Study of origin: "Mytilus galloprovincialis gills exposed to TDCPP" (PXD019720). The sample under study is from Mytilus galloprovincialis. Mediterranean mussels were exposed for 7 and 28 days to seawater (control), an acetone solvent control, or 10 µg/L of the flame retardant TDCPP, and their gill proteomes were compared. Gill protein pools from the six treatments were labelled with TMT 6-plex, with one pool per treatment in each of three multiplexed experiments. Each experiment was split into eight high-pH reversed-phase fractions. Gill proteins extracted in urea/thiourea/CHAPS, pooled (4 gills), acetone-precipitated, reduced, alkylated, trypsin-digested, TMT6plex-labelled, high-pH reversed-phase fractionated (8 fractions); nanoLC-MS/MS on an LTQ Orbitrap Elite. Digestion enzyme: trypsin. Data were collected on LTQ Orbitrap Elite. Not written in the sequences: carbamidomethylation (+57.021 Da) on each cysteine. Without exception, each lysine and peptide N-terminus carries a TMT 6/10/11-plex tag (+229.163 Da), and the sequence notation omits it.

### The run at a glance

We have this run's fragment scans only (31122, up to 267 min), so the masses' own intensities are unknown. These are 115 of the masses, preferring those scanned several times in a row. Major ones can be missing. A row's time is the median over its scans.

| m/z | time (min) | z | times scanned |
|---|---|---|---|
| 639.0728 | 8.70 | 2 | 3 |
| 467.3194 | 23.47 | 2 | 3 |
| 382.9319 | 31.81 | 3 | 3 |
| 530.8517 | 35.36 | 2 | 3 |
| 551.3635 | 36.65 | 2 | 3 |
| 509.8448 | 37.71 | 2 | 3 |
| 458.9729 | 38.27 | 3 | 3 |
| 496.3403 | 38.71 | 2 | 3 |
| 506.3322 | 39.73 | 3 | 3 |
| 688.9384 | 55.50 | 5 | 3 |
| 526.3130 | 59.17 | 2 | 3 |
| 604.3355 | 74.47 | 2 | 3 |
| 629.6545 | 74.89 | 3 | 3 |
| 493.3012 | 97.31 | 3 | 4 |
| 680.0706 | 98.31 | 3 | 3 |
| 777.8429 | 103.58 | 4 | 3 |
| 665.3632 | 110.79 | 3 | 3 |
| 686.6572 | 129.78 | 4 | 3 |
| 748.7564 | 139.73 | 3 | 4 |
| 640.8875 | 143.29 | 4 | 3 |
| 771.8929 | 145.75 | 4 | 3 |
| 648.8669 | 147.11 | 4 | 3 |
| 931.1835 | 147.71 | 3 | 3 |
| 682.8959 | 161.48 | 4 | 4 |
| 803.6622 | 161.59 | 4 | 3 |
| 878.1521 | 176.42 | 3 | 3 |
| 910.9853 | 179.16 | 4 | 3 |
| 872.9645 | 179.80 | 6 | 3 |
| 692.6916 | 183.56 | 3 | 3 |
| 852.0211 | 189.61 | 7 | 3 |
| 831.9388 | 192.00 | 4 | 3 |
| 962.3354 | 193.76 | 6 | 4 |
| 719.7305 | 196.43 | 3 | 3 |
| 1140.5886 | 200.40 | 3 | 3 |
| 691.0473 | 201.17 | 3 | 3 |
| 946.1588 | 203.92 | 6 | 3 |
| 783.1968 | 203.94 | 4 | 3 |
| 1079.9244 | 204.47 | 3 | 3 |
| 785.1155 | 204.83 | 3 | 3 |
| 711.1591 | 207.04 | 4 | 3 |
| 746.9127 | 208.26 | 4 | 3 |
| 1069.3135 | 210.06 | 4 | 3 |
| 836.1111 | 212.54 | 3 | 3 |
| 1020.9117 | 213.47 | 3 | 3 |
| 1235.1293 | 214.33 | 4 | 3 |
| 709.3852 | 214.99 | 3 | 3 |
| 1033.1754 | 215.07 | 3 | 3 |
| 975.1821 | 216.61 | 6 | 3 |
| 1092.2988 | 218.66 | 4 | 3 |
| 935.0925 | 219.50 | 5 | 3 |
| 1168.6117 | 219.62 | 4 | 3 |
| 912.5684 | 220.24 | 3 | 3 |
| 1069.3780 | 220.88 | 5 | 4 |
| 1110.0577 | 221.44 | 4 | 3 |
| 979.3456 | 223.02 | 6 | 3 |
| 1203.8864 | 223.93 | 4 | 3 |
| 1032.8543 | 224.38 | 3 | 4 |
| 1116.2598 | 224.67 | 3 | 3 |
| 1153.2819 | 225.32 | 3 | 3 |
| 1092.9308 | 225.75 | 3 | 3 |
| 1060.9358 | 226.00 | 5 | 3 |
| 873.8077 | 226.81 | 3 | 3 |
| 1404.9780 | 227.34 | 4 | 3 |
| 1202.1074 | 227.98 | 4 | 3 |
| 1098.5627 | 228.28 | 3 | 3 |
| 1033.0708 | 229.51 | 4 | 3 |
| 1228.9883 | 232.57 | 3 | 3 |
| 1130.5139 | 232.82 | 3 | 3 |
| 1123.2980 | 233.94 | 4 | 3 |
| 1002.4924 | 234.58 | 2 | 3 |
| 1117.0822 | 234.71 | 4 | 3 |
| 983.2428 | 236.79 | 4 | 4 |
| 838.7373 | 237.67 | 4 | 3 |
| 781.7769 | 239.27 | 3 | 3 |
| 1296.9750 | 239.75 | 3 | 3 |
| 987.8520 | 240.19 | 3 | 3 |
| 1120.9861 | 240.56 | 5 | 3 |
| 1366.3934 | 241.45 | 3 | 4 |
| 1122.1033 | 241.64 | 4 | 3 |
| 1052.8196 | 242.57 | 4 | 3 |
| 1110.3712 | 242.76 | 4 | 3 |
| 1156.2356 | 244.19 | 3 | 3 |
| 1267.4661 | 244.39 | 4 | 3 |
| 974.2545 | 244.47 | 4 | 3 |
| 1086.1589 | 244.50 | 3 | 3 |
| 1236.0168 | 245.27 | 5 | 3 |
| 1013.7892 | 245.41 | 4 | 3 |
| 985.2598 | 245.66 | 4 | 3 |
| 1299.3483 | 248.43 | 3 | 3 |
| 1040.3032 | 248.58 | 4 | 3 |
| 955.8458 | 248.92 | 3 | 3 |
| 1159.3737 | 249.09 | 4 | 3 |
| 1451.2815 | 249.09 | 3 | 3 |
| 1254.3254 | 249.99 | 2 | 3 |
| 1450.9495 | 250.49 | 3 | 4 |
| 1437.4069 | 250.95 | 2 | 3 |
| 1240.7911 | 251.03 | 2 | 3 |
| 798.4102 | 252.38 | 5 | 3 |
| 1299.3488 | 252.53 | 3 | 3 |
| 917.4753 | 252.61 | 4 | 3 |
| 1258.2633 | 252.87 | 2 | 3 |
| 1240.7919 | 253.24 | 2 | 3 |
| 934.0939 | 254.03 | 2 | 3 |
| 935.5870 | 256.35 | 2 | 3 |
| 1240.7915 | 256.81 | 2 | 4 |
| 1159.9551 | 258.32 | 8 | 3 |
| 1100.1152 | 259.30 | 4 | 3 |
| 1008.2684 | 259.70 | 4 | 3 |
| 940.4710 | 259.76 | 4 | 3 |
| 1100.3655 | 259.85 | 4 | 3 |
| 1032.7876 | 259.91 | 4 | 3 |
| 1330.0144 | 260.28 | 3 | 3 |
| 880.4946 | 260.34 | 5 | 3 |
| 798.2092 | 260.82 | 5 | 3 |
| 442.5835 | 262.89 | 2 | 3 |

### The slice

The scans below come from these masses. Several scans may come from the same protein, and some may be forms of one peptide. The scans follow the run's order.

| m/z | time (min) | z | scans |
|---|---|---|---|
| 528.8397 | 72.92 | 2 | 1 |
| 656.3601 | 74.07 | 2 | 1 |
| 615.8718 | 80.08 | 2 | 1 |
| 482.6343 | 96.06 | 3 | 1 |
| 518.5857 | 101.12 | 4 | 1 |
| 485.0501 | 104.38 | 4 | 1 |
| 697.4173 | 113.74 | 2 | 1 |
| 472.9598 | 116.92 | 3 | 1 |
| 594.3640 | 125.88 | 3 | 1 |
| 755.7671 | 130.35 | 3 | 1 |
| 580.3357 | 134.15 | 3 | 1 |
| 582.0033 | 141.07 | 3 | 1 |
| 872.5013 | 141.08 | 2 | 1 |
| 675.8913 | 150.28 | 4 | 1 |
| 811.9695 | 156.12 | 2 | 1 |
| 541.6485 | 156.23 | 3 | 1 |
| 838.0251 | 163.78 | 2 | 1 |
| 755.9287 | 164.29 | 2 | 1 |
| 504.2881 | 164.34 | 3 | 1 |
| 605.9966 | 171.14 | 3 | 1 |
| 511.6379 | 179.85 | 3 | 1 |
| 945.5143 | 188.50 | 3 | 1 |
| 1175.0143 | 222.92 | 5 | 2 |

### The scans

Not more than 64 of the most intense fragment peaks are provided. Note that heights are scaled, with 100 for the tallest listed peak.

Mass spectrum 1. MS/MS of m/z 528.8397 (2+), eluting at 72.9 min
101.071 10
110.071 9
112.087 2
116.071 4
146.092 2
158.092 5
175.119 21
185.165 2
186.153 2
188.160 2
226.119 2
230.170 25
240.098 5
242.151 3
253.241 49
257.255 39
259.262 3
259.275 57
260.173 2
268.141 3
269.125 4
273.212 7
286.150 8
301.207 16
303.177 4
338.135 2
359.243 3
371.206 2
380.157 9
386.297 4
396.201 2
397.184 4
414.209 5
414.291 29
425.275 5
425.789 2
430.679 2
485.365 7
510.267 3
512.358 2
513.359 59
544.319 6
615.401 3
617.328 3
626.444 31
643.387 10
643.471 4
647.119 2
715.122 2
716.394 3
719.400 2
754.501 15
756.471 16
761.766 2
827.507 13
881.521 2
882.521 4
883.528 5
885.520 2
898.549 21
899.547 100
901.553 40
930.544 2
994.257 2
Labelled peaks: 175.119: y1, 303.177: y2, 544.319: y4, 643.387: y5, 756.471: y6, 301.207: b1, 414.291: b2, 513.359: b3, 626.444: b4, 754.501: b5, 158.092: y1-17, 286.150: y2-17, 414.209: y3-17, 273.212: a1, 386.297: a2, 485.365: a3, 101.071: imm. Q, 112.087: imm. R-17, 230.170: tag ion
Proposed peptide: ALVIQQR (99%)
From: Proto-oncogene C-crk (MGAL_10B014423, A0A8B6EKI7)

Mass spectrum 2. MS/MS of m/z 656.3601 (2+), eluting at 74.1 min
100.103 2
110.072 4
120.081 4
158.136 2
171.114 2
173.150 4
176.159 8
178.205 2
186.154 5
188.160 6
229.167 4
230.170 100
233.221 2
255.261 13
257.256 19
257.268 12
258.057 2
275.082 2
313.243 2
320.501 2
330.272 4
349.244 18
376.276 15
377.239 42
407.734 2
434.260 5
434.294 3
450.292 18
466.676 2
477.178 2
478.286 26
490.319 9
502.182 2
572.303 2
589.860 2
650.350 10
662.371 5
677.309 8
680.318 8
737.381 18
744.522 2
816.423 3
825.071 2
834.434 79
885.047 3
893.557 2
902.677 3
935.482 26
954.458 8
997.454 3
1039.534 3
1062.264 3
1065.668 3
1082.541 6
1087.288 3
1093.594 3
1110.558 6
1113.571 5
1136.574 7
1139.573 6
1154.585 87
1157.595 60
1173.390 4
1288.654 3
Labelled peaks: 376.276: y1, 490.319: y2, 650.350: y3, 737.381: y4, 834.434: y5, 935.482: y6, 377.239: b1, 478.286: b2, 662.371: b4, 816.423: y5-18, 349.244: a1, 450.292: a2, 120.081: imm. F, 230.170: tag ion
Proposed peptide: FTPSCNK (99%)
From: Conodipine-M alpha chain (MGAL_10B035278, A0A8B6CSG1)

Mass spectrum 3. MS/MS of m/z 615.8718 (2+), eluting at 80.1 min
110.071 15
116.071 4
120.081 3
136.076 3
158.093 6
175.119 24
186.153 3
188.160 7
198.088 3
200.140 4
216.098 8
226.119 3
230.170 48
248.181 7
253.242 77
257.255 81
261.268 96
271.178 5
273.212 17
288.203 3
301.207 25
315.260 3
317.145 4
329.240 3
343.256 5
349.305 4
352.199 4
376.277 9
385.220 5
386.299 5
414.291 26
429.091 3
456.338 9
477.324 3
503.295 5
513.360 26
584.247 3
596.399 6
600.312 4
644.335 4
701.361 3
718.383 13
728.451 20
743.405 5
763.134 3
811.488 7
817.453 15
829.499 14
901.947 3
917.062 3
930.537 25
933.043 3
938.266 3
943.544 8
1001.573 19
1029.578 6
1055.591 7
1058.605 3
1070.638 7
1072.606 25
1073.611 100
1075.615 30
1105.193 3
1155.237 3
Labelled peaks: 175.119: y1, 288.203: y2, 503.295: y4, 718.383: y6, 817.453: y7, 930.537: y8, 301.207: b1, 414.291: b2, 513.360: b3, 728.451: b5, 829.499: b6, 943.544: b7, 158.093: y1-17, 271.178: y2-17, 385.220: y3-17, 600.312: y5-17, 701.361: y6-17, 596.399: b4-18, 811.488: b6-18, 273.212: a1, 386.299: a2, 317.145: int TNT, 230.170: tag ion
Proposed peptide: ALVTNTNLR (99%)
From: E3 ubiquitin-protein ligase UBR4 (MGAL_10B022926, A0A8B6FN33)

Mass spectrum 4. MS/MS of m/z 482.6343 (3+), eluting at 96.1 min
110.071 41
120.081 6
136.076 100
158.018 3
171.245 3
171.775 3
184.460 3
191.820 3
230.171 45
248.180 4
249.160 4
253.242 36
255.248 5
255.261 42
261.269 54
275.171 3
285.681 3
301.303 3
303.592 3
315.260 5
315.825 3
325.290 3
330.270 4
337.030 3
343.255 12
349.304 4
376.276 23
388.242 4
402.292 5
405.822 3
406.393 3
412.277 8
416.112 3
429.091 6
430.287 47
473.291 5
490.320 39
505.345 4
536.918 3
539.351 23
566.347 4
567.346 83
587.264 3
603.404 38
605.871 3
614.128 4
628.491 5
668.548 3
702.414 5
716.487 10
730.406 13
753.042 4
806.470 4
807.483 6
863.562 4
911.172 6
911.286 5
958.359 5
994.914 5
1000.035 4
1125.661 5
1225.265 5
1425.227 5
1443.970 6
Labelled peaks: 376.276: y1, 490.320: y2, 603.404: y3, 716.487: y4, 343.255: b1, 430.287: b2, 567.346: b3, 730.406: b4, 473.291: y2-17, 412.277: b2-18, 275.171: b3-18(2+), 315.260: a1, 402.292: a2, 539.351: a3, 702.414: a4, 110.071: imm. H, 136.076: imm. Y, 230.171: tag ion
Proposed peptide: ISHYIINK (99%)
From: Proto-oncogene C-crk (MGAL_10B014423, A0A8B6EKI7)

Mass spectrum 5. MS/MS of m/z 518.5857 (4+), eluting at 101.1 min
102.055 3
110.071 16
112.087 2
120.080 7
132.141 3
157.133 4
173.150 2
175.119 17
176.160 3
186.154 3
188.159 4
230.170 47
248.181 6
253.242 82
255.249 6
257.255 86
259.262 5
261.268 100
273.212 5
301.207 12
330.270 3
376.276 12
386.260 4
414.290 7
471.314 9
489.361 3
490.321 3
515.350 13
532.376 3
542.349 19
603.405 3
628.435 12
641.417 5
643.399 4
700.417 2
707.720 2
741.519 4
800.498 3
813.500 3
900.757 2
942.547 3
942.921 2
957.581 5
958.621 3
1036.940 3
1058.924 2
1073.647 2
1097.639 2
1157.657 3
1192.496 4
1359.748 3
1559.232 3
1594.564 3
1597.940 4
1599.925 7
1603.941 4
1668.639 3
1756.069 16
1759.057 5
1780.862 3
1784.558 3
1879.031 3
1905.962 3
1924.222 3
Labelled peaks: 175.119: y1, 532.376: y2, 958.621: y6, 1073.647: y7, 301.207: b1, 414.290: b2, 471.314: b3, 542.349: b4, 641.417: b5, 515.350: y2-17, 628.435: y3-17, 741.519: y4-17, 273.212: a1, 102.055: imm. E, 112.087: imm. R-17, 230.170: tag ion
Proposed peptide: AIGAVKDEALIKR (99%)
From: Aminopeptidase (MGAL_10B019629, A0A8B6D196)

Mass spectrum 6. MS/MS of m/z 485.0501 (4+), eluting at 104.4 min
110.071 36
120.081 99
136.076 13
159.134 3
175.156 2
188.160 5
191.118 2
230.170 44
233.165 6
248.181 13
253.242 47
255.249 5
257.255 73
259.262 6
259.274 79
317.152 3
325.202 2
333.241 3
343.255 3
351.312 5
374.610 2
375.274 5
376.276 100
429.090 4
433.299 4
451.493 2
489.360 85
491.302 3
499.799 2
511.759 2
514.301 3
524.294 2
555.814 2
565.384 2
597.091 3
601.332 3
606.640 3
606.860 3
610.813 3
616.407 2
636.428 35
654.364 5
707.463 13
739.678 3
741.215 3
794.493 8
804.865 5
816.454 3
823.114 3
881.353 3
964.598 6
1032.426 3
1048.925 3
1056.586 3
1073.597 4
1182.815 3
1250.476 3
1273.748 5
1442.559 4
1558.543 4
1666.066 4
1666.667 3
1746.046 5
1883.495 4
Labelled peaks: 376.276: y1, 489.360: y2, 636.428: y3, 707.463: y4, 794.493: y5, 964.598: y7, 325.202: b4(3+), 514.301: b5-17(2+), 606.860: b7-18(2+), 120.081: imm. F, 230.170: tag ion
Proposed peptide: RDKDAVSAFLK (99%)
From: Aminopeptidase (MGAL_10B019629, A0A8B6D196)

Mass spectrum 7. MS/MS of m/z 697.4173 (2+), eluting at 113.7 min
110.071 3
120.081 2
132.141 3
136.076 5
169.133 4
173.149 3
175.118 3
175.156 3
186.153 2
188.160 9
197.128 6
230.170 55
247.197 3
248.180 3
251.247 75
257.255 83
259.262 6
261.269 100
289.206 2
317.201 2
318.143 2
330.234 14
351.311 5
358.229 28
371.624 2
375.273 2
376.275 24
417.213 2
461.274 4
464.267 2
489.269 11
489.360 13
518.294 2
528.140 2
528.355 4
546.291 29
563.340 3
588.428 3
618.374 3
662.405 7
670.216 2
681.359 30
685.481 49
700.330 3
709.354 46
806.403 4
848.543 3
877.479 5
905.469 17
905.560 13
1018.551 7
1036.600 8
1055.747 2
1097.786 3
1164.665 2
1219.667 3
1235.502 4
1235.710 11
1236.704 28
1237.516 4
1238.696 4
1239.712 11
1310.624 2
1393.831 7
Labelled peaks: 376.275: y1, 489.360: y2, 588.428: y3, 685.481: y4, 848.543: y5, 905.560: y6, 1036.600: y7, 358.229: b1, 489.269: b2, 546.291: b3, 709.354: b4, 806.403: b5, 905.469: b6, 1018.551: b7, 330.234: a1, 461.274: a2, 518.294: a3, 681.359: a4, 877.479: a6, 1393.831: parent, 318.143: int GYP, 417.213: int GYPV, 136.076: imm. Y, 230.170: tag ion
Proposed peptide: QMGYPVIK (99%)
From: Aminopeptidase (MGAL_10B019629, A0A8B6D196)

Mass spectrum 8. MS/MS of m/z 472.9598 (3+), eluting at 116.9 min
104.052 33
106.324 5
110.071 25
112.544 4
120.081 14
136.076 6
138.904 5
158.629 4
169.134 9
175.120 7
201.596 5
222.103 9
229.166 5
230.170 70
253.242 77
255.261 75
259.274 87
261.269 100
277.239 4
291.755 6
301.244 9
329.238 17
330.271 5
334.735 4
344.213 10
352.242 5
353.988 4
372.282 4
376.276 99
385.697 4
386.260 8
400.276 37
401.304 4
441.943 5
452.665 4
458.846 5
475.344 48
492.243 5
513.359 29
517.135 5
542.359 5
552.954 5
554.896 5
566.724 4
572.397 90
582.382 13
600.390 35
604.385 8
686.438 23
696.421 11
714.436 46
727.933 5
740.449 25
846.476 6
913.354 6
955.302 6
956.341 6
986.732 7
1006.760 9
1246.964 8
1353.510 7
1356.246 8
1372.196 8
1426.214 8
Labelled peaks: 376.276: y1, 475.344: y2, 572.397: y3, 329.238: b1, 400.276: b2, 513.359: b3, 600.390: b4, 714.436: b5, 582.382: b4-18, 696.421: b5-18, 301.244: a1, 372.282: a2, 686.438: a5, 104.052: imm. M, 230.170: tag ion
Proposed peptide: VALSNMPVK (99%)
From: Aminopeptidase (MGAL_10B019629, A0A8B6D196)

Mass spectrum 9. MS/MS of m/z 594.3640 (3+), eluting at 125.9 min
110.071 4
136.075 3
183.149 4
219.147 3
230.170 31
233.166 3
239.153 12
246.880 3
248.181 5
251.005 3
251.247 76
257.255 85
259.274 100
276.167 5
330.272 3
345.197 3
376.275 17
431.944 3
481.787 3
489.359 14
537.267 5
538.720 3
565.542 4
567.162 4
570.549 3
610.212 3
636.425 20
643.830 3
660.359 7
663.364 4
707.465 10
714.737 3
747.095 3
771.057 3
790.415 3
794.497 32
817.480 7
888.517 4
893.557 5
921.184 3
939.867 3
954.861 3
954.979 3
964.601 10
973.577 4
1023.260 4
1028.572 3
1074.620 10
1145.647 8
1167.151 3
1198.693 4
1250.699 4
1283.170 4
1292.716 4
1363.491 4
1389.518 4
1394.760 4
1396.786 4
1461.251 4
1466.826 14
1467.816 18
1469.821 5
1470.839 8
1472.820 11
Relative to scan 6, this peptide measures about 156.10 Da lighter. Recurring here: scan 6's y1, y2, y3, y4, y5 and y7.
Labelled peaks: 376.275: y1, 489.359: y2, 636.425: y3, 707.465: y4, 794.497: y5, 893.557: y6, 964.601: y7, 345.197: b1, 817.480: b3, 888.517: b4, 1074.620: b6, 1145.647: b7, 1292.716: b8, 230.170: tag ion
Proposed peptide: DKDAVSAFLK (99%)
From: Aminopeptidase (MGAL_10B019629, A0A8B6D196)

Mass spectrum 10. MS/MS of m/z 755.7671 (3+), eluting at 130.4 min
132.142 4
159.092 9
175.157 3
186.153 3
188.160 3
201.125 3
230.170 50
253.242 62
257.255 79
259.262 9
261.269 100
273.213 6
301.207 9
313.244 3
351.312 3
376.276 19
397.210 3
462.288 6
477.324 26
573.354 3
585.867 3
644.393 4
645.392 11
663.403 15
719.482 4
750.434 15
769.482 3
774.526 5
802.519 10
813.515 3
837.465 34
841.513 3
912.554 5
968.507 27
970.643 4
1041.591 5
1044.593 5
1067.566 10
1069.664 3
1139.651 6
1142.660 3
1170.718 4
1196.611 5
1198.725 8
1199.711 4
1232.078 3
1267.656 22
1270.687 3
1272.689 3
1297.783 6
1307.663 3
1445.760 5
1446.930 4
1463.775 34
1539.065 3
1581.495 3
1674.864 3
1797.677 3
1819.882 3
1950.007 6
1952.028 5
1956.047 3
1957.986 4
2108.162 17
Labelled peaks: 376.276: y1, 477.324: y2, 663.403: y3, 750.434: y4, 837.465: y5, 968.507: y6, 1067.566: y7, 1196.611: y8, 1267.656: y9, 1463.775: y11, 301.207: b1, 802.519: b4, 1069.664: b7, 1198.725: b8, 1297.783: b9, 645.392: y3-18, 1445.760: y11-18, 273.213: a1, 774.526: a4, 1170.718: a8, 397.210: int PVAE, 159.092: imm. W, 230.170: tag ion
Proposed peptide: ASGKPVAEVMSSWTK (99%)
From: Aminopeptidase (MGAL_10B019629, A0A8B6D196)

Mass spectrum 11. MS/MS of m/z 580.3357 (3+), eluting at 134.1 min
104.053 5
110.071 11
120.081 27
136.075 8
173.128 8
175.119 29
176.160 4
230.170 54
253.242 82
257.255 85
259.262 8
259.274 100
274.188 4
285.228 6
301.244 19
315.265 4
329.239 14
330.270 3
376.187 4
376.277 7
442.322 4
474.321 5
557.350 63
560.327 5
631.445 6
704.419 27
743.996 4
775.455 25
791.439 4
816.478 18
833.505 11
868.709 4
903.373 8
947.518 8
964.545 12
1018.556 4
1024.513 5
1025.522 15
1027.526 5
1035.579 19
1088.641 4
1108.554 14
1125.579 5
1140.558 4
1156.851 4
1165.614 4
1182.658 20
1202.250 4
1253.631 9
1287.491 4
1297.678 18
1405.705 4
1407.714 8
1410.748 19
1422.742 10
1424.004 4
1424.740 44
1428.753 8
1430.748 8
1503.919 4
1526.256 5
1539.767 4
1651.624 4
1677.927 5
Labelled peaks: 175.119: y1, 274.188: y2, 631.445: y3, 833.505: y5, 964.545: y6, 1035.579: y7, 1182.658: y8, 1297.678: y9, 329.239: b1, 442.322: b2, 557.350: b3, 704.419: b4, 775.455: b5, 1108.554: b8, 816.478: y5-17, 947.518: y6-17, 1018.556: y7-17, 1165.614: y8-17, 301.244: a1, 376.187: int LDF, 560.327: int SDK, 104.053: imm. M, 120.081: imm. F, 230.170: tag ion
Proposed peptide: VLDFAMSDKVR (99%)
From: Aminopeptidase (MGAL_10B019629, A0A8B6D196)

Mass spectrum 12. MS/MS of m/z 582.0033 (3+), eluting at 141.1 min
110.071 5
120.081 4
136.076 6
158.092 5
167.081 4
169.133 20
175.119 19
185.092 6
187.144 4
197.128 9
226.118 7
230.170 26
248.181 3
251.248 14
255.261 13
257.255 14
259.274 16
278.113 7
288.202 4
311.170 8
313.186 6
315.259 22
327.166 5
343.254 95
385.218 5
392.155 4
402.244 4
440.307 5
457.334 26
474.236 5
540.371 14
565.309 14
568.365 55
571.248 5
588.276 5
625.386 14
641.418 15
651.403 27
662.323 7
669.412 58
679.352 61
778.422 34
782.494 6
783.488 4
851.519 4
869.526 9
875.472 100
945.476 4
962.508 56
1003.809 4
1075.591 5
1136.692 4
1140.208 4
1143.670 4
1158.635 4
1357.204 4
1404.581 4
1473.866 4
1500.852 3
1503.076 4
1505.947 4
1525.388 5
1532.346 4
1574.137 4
Labelled peaks: 175.119: y1, 288.202: y2, 402.244: y3, 565.309: y4, 679.352: y5, 778.422: y6, 875.472: y7, 962.508: y8, 1075.591: y9, 343.254: b1, 440.307: b2, 568.365: b3, 669.412: b4, 782.494: b5, 869.526: b6, 158.092: y1-17, 385.218: y3-17, 662.323: y5-17, 945.476: y8-17, 1158.635: y10-18, 651.403: b4-18, 851.519: b6-18, 315.259: a1, 540.371: a3, 641.418: a4, 167.081: int SP-18, 169.133: int PV-28, 185.092: int SP, 197.128: int PV, 226.118: int PQ, 278.113: int NY, 311.170: int PVN, 327.166: int PQT, 392.155: int NYN, 474.236: int PVNY, 588.276: int PVNYN, 136.076: imm. Y, 230.170: tag ion
Proposed peptide: LPQTLSPVNYNIR (99%)
From: Aminopeptidase (MGAL_10B019629, A0A8B6D196)

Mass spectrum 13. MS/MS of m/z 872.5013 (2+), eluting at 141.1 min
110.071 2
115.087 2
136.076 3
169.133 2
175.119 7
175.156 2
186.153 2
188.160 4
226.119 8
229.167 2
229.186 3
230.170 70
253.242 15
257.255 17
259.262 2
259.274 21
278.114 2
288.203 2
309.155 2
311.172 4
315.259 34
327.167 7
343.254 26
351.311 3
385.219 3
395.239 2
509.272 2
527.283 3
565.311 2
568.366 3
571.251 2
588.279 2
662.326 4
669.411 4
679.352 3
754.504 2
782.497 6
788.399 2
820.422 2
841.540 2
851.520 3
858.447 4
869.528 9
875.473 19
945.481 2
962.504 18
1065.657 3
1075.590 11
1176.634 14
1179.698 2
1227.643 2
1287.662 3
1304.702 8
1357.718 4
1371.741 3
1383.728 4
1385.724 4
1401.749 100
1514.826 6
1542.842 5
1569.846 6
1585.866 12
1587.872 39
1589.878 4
Same neutral mass as scan 12, in a different charge state and at about the same time. Shared peaks include that scan's b6, y1, y2, y4, y5, y7, y8 and y9.
Labelled peaks: 175.119: y1, 288.203: y2, 565.311: y4, 679.352: y5, 875.473: y7, 962.504: y8, 1075.590: y9, 1176.634: y10, 1304.702: y11, 1401.749: y12, 343.254: b1, 568.366: b3, 669.411: b4, 782.497: b5, 869.528: b6, 1065.657: b8, 1179.698: b9, 385.219: y3-17, 662.326: y5-17, 858.447: y7-17, 945.481: y8-17, 1287.662: y11-17, 1383.728: y12-18, 851.520: b6-18, 315.259: a1, 754.504: a5, 841.540: a6, 226.119: int PQ, 278.114: int NY, 309.155: int PQT-18, 311.172: int PVN, 327.167: int PQT, 527.283: int PQTLS, 588.279: int PVNYN, 136.076: imm. Y, 230.170: tag ion
Proposed peptide: LPQTLSPVNYNIR (99%)
From: Aminopeptidase (MGAL_10B019629, A0A8B6D196)

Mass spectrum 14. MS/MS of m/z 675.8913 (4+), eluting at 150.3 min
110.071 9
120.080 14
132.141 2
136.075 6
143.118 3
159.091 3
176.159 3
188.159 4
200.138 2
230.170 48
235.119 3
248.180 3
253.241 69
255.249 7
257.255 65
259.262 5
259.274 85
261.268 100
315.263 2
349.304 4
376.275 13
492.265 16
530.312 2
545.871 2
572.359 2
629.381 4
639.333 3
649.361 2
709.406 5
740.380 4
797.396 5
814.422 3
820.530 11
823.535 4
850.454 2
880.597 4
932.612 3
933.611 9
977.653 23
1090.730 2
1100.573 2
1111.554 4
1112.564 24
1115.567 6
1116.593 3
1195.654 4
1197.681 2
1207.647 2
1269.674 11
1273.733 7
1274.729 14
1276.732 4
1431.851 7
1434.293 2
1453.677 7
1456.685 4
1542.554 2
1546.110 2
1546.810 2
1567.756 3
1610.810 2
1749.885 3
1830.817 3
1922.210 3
Labelled peaks: 376.275: y1, 880.597: y3, 977.653: y4, 1090.730: y5, 545.871: y5(2+), 1431.851: y8, 492.265: b2, 639.333: b3, 740.380: b4, 797.396: b5, 1269.674: b7, 1610.810: b10, 120.080: imm. F, 230.170: tag ion
Proposed peptide: FDFTGKDPEDLPFKK (99%)
From: Proto-oncogene C-crk (MGAL_10B014423, A0A8B6EKI7)

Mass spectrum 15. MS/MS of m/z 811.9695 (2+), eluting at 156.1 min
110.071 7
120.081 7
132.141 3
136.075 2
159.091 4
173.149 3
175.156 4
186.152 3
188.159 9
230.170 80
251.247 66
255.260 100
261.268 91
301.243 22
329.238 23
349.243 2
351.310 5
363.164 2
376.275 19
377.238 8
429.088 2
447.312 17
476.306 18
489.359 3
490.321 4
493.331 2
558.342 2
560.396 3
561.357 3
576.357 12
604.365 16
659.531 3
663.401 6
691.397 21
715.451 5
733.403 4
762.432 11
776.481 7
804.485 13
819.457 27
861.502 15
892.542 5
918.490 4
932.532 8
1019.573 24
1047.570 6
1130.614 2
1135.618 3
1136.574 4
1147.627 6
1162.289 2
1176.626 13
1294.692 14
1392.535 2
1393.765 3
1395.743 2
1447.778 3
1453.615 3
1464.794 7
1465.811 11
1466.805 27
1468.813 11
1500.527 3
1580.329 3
Labelled peaks: 376.275: y1, 447.312: y2, 576.357: y3, 762.432: y4, 819.457: y5, 932.532: y6, 1019.573: y7, 1147.627: y8, 1294.692: y9, 329.238: b1, 476.306: b2, 604.365: b3, 691.397: b4, 804.485: b5, 861.502: b6, 1047.570: b7, 1176.626: b8, 558.342: y3-18, 1130.614: y8-17, 301.243: a1, 663.401: a4, 776.481: a5, 363.164: int FQS, 120.081: imm. F, 159.091: imm. W, 230.170: tag ion
Proposed peptide: VFQSLGWEAK (99%)
From: Aminopeptidase (MGAL_10B019629, A0A8B6D196)

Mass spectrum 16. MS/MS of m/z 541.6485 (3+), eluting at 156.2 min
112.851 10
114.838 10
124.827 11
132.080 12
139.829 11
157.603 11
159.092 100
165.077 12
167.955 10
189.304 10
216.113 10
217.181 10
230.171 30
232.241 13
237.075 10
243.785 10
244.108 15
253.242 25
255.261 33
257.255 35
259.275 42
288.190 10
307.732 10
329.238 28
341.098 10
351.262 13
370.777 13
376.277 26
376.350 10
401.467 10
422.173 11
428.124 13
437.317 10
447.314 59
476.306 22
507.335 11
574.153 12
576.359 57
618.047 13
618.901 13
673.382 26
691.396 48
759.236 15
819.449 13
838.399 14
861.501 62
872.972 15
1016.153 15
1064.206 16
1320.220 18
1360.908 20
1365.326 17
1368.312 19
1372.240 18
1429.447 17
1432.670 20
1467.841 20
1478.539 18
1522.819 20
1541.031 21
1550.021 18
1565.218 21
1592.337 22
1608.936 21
Same neutral mass as scan 15, at another charge and at about the same time. Recurring here: that scan's b1, b2, b4, b6, y1, y2, y3 and y5.
Labelled peaks: 376.277: y1, 447.314: y2, 576.359: y3, 819.449: y5, 329.238: b1, 476.306: b2, 691.396: b4, 861.501: b6, 673.382: b4-18, 159.092: imm. W, 230.171: tag ion
Proposed peptide: VFQSLGWEAK (99%)
From: Aminopeptidase (MGAL_10B019629, A0A8B6D196)

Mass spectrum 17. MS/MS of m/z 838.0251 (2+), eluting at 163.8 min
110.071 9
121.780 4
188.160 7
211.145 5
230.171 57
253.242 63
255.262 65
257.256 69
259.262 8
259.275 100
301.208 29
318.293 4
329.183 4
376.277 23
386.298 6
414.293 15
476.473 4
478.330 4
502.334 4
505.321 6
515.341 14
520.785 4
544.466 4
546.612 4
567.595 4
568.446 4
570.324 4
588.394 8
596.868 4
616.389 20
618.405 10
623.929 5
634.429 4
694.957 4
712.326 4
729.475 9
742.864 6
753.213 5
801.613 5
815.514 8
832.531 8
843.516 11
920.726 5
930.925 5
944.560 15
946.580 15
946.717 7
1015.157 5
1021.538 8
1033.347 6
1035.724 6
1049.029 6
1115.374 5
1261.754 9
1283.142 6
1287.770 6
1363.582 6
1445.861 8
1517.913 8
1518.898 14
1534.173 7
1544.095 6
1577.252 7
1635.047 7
Labelled peaks: 376.277: y1, 505.321: y2, 618.405: y3, 832.531: y5, 946.580: y6, 1261.754: y9, 301.208: b1, 414.293: b2, 515.341: b3, 616.389: b4, 729.475: b5, 843.516: b6, 944.560: b7, 815.514: y5-17, 386.298: a2, 588.394: a4, 329.183: int TIN, 230.171: tag ion
Proposed peptide: AITTINTLLEK (99%)
From: E3 ubiquitin-protein ligase UBR4 (MGAL_10B022926, A0A8B6FN33)

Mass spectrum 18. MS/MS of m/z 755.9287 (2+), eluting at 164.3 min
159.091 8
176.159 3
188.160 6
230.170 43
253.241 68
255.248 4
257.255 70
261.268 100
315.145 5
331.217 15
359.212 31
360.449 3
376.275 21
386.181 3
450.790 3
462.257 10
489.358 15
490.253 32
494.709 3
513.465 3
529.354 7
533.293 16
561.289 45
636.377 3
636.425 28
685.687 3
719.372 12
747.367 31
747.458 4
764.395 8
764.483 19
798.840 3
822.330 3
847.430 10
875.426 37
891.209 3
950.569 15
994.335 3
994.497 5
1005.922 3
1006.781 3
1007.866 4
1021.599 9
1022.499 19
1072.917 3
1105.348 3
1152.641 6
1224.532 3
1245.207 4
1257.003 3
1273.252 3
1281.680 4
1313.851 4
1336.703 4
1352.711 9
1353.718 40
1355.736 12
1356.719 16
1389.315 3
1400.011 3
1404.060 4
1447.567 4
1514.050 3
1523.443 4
Labelled peaks: 376.275: y1, 489.358: y2, 636.425: y3, 764.483: y4, 950.569: y5, 1021.599: y6, 1152.641: y7, 359.212: b1, 490.253: b2, 561.289: b3, 747.367: b4, 875.426: b5, 1022.499: b6, 747.458: y4-17, 331.217: a1, 462.257: a2, 533.293: a3, 719.372: a4, 847.430: a5, 994.497: a6, 315.145: int WQ, 386.181: int AWQ, 159.091: imm. W, 230.170: tag ion
Proposed peptide: EMAWQFLK (99%)
From: Aminopeptidase (MGAL_10B019629, A0A8B6D196)

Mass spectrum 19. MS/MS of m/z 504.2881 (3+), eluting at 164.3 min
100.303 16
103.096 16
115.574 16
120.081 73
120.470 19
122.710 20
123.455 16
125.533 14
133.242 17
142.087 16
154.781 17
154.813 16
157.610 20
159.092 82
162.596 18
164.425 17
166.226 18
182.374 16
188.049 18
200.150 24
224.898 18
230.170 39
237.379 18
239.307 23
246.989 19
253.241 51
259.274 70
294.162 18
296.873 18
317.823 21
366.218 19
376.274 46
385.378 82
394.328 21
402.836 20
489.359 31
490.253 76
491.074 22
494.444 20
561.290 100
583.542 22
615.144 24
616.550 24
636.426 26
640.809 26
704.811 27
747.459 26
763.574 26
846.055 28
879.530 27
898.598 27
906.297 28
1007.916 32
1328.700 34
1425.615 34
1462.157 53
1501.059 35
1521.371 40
Same neutral mass as scan 18, at another charge and at about the same time. Recurring here: that scan's b2, b3, y1, y2 and y3.
Labelled peaks: 376.274: y1, 489.359: y2, 636.426: y3, 490.253: b2, 561.290: b3, 747.459: y4-17, 120.081: imm. F, 159.092: imm. W, 230.170: tag ion
Proposed peptide: EMAWQFLK (95%)
From: Aminopeptidase (MGAL_10B019629, A0A8B6D196)

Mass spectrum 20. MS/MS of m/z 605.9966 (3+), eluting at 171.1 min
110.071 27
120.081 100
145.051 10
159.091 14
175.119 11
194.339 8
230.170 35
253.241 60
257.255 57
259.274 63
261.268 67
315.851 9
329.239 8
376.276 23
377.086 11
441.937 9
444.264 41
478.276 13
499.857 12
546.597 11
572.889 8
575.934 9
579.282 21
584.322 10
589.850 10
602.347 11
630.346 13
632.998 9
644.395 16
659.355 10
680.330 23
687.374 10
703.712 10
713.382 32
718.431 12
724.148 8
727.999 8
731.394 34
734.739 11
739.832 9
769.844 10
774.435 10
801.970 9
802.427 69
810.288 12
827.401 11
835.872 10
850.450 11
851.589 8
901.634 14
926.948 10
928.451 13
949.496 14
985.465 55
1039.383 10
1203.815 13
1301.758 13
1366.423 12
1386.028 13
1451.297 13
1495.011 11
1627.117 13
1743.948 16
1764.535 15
Labelled peaks: 376.276: y1, 718.431: y4, 579.282: b3, 680.330: b4, 827.401: b5, 928.451: b6, 985.465: b7, 120.081: imm. F, 230.170: tag ion
Proposed peptide: MSMTFTGILNDK (99%)
From: Aminopeptidase (MGAL_10B019629, A0A8B6D196)

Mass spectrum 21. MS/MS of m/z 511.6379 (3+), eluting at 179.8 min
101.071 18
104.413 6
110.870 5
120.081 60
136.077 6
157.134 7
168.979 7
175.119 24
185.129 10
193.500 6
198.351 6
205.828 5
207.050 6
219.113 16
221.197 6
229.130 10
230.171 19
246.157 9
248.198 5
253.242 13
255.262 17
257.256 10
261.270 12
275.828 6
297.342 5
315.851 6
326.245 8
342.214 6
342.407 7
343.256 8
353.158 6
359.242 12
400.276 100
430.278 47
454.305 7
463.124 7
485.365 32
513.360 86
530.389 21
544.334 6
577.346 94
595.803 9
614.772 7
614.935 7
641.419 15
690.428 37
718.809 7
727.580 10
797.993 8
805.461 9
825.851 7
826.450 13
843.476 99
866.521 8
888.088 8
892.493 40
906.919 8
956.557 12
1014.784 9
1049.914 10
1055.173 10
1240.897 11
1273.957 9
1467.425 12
Labelled peaks: 175.119: y1, 246.157: y2, 359.242: y3, 430.278: y4, 577.346: y5, 690.428: y6, 805.461: y7, 892.493: y8, 343.256: b1, 400.276: b2, 513.360: b3, 641.419: b4, 843.476: b6, 956.557: b7, 229.130: y2-17, 342.214: y3-17, 826.450: b6-17, 485.365: a3, 157.134: int AL-28, 185.129: int AL, 219.113: int FA, 101.071: imm. Q, 120.081: imm. F, 230.171: tag ion
Proposed peptide: LGIQSDLFALAR (99%)
From: Aminopeptidase (MGAL_10B019629, A0A8B6D196)

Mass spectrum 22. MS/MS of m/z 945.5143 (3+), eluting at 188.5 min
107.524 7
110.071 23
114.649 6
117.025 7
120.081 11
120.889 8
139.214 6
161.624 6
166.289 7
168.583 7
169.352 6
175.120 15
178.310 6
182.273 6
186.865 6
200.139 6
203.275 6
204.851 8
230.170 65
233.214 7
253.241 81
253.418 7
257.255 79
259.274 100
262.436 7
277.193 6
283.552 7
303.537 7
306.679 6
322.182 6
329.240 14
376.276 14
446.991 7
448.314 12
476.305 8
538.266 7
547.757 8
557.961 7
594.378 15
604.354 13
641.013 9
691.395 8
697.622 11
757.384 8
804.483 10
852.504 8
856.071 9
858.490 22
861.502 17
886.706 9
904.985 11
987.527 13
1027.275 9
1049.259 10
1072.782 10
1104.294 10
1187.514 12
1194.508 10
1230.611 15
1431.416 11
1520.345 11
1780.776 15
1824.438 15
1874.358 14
Compared with scan 15, this peptide measures about 1211.60 Da heavier. Shared peaks include that scan's b1, b2, b3, b4, b5 and b6.
Labelled peaks: 175.120: y1, 858.490: y8, 987.527: y9, 1230.611: y11, 329.240: b1, 476.305: b2, 604.354: b3, 691.395: b4, 804.483: b5, 861.502: b6, 448.314: a2, 120.081: imm. F, 230.170: tag ion
Proposed peptide: VFQSLGWEAKENEGPLTAMLR (99%)
From: Aminopeptidase (MGAL_10B019629, A0A8B6D196)

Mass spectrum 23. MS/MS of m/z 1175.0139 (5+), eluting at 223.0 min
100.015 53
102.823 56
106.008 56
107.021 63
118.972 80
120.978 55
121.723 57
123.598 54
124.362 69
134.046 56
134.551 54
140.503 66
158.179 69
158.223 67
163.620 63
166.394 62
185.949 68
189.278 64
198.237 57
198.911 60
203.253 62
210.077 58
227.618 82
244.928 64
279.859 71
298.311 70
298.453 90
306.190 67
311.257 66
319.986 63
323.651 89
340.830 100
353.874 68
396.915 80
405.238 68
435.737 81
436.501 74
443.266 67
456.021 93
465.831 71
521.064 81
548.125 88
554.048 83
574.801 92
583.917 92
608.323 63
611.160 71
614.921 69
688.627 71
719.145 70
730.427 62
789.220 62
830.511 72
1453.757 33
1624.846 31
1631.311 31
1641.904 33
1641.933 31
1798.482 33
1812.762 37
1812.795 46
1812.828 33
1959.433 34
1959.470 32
Labelled peaks: none
Proposed peptide: unidentified

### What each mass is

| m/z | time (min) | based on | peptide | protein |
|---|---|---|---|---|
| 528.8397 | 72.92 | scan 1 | ALVIQQR | Proto-oncogene C-crk (A0A8B6EKI7) |
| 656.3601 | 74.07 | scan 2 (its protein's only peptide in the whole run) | FTPSCNK | Conodipine-M alpha chain (A0A8B6CSG1) (rests on one peptide) |
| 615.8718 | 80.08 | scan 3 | ALVTNTNLR | E3 ubiquitin-protein ligase UBR4 (A0A8B6FN33) |
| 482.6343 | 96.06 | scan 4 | ISHYIINK | Proto-oncogene C-crk (A0A8B6EKI7) |
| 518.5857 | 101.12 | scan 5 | AIGAVKDEALIKR | Aminopeptidase (A0A8B6D196) |
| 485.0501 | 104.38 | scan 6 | RDKDAVSAFLK | Aminopeptidase (A0A8B6D196) |
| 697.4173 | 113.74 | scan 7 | QMGYPVIK | Aminopeptidase (A0A8B6D196) |
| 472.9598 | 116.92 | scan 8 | VALSNMPVK | Aminopeptidase (A0A8B6D196) |
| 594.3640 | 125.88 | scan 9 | DKDAVSAFLK | Aminopeptidase (A0A8B6D196) |
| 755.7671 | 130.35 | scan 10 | ASGKPVAEVMSSWTK | Aminopeptidase (A0A8B6D196) |
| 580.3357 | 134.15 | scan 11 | VLDFAMSDKVR | Aminopeptidase (A0A8B6D196) |
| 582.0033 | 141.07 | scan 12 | LPQTLSPVNYNIR | Aminopeptidase (A0A8B6D196) |
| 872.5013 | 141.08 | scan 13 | LPQTLSPVNYNIR | Aminopeptidase (A0A8B6D196) |
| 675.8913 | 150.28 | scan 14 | FDFTGKDPEDLPFKK | Proto-oncogene C-crk (A0A8B6EKI7) |
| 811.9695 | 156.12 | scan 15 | VFQSLGWEAK | Aminopeptidase (A0A8B6D196) |
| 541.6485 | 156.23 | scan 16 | VFQSLGWEAK | Aminopeptidase (A0A8B6D196) |
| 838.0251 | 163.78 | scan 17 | AITTINTLLEK | E3 ubiquitin-protein ligase UBR4 (A0A8B6FN33) |
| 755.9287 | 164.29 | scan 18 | EMAWQFLK | Aminopeptidase (A0A8B6D196) |
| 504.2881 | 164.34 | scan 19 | EMAWQFLK | Aminopeptidase (A0A8B6D196) |
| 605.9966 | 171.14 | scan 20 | MSMTFTGILNDK | Aminopeptidase (A0A8B6D196) |
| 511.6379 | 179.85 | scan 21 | LGIQSDLFALAR | Aminopeptidase (A0A8B6D196) |
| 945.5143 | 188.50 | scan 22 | VFQSLGWEAKENEGPLTAMLR | Aminopeptidase (A0A8B6D196) |
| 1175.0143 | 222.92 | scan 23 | unlabelled | - |

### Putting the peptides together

- Scans 1, 4 and 14: 3 peptides of Proto-oncogene C-crk (MGAL_10B014423, A0A8B6EKI7). These scans cover residues 58-65, 115-129 and 200-206 of its 391 residues.
- Scans 3 and 17: 2 peptides of E3 ubiquitin-protein ligase UBR4 (MGAL_10B022926, A0A8B6FN33). These scans cover residues 2721-2731 and 2884-2892 of its 3240 residues.
- Scans 5, 6, 7, 8, 9, 10, 11, 12, 13, 15, 16, 18, 19, 20, 21 and 22: 13 peptides of Aminopeptidase (MGAL_10B019629, A0A8B6D196). These scans cover residues 81-93, 171-182, 238-246, 512-534, 643-654, 713-733, 808-831, 850-857 and 925-935 of its 939 residues.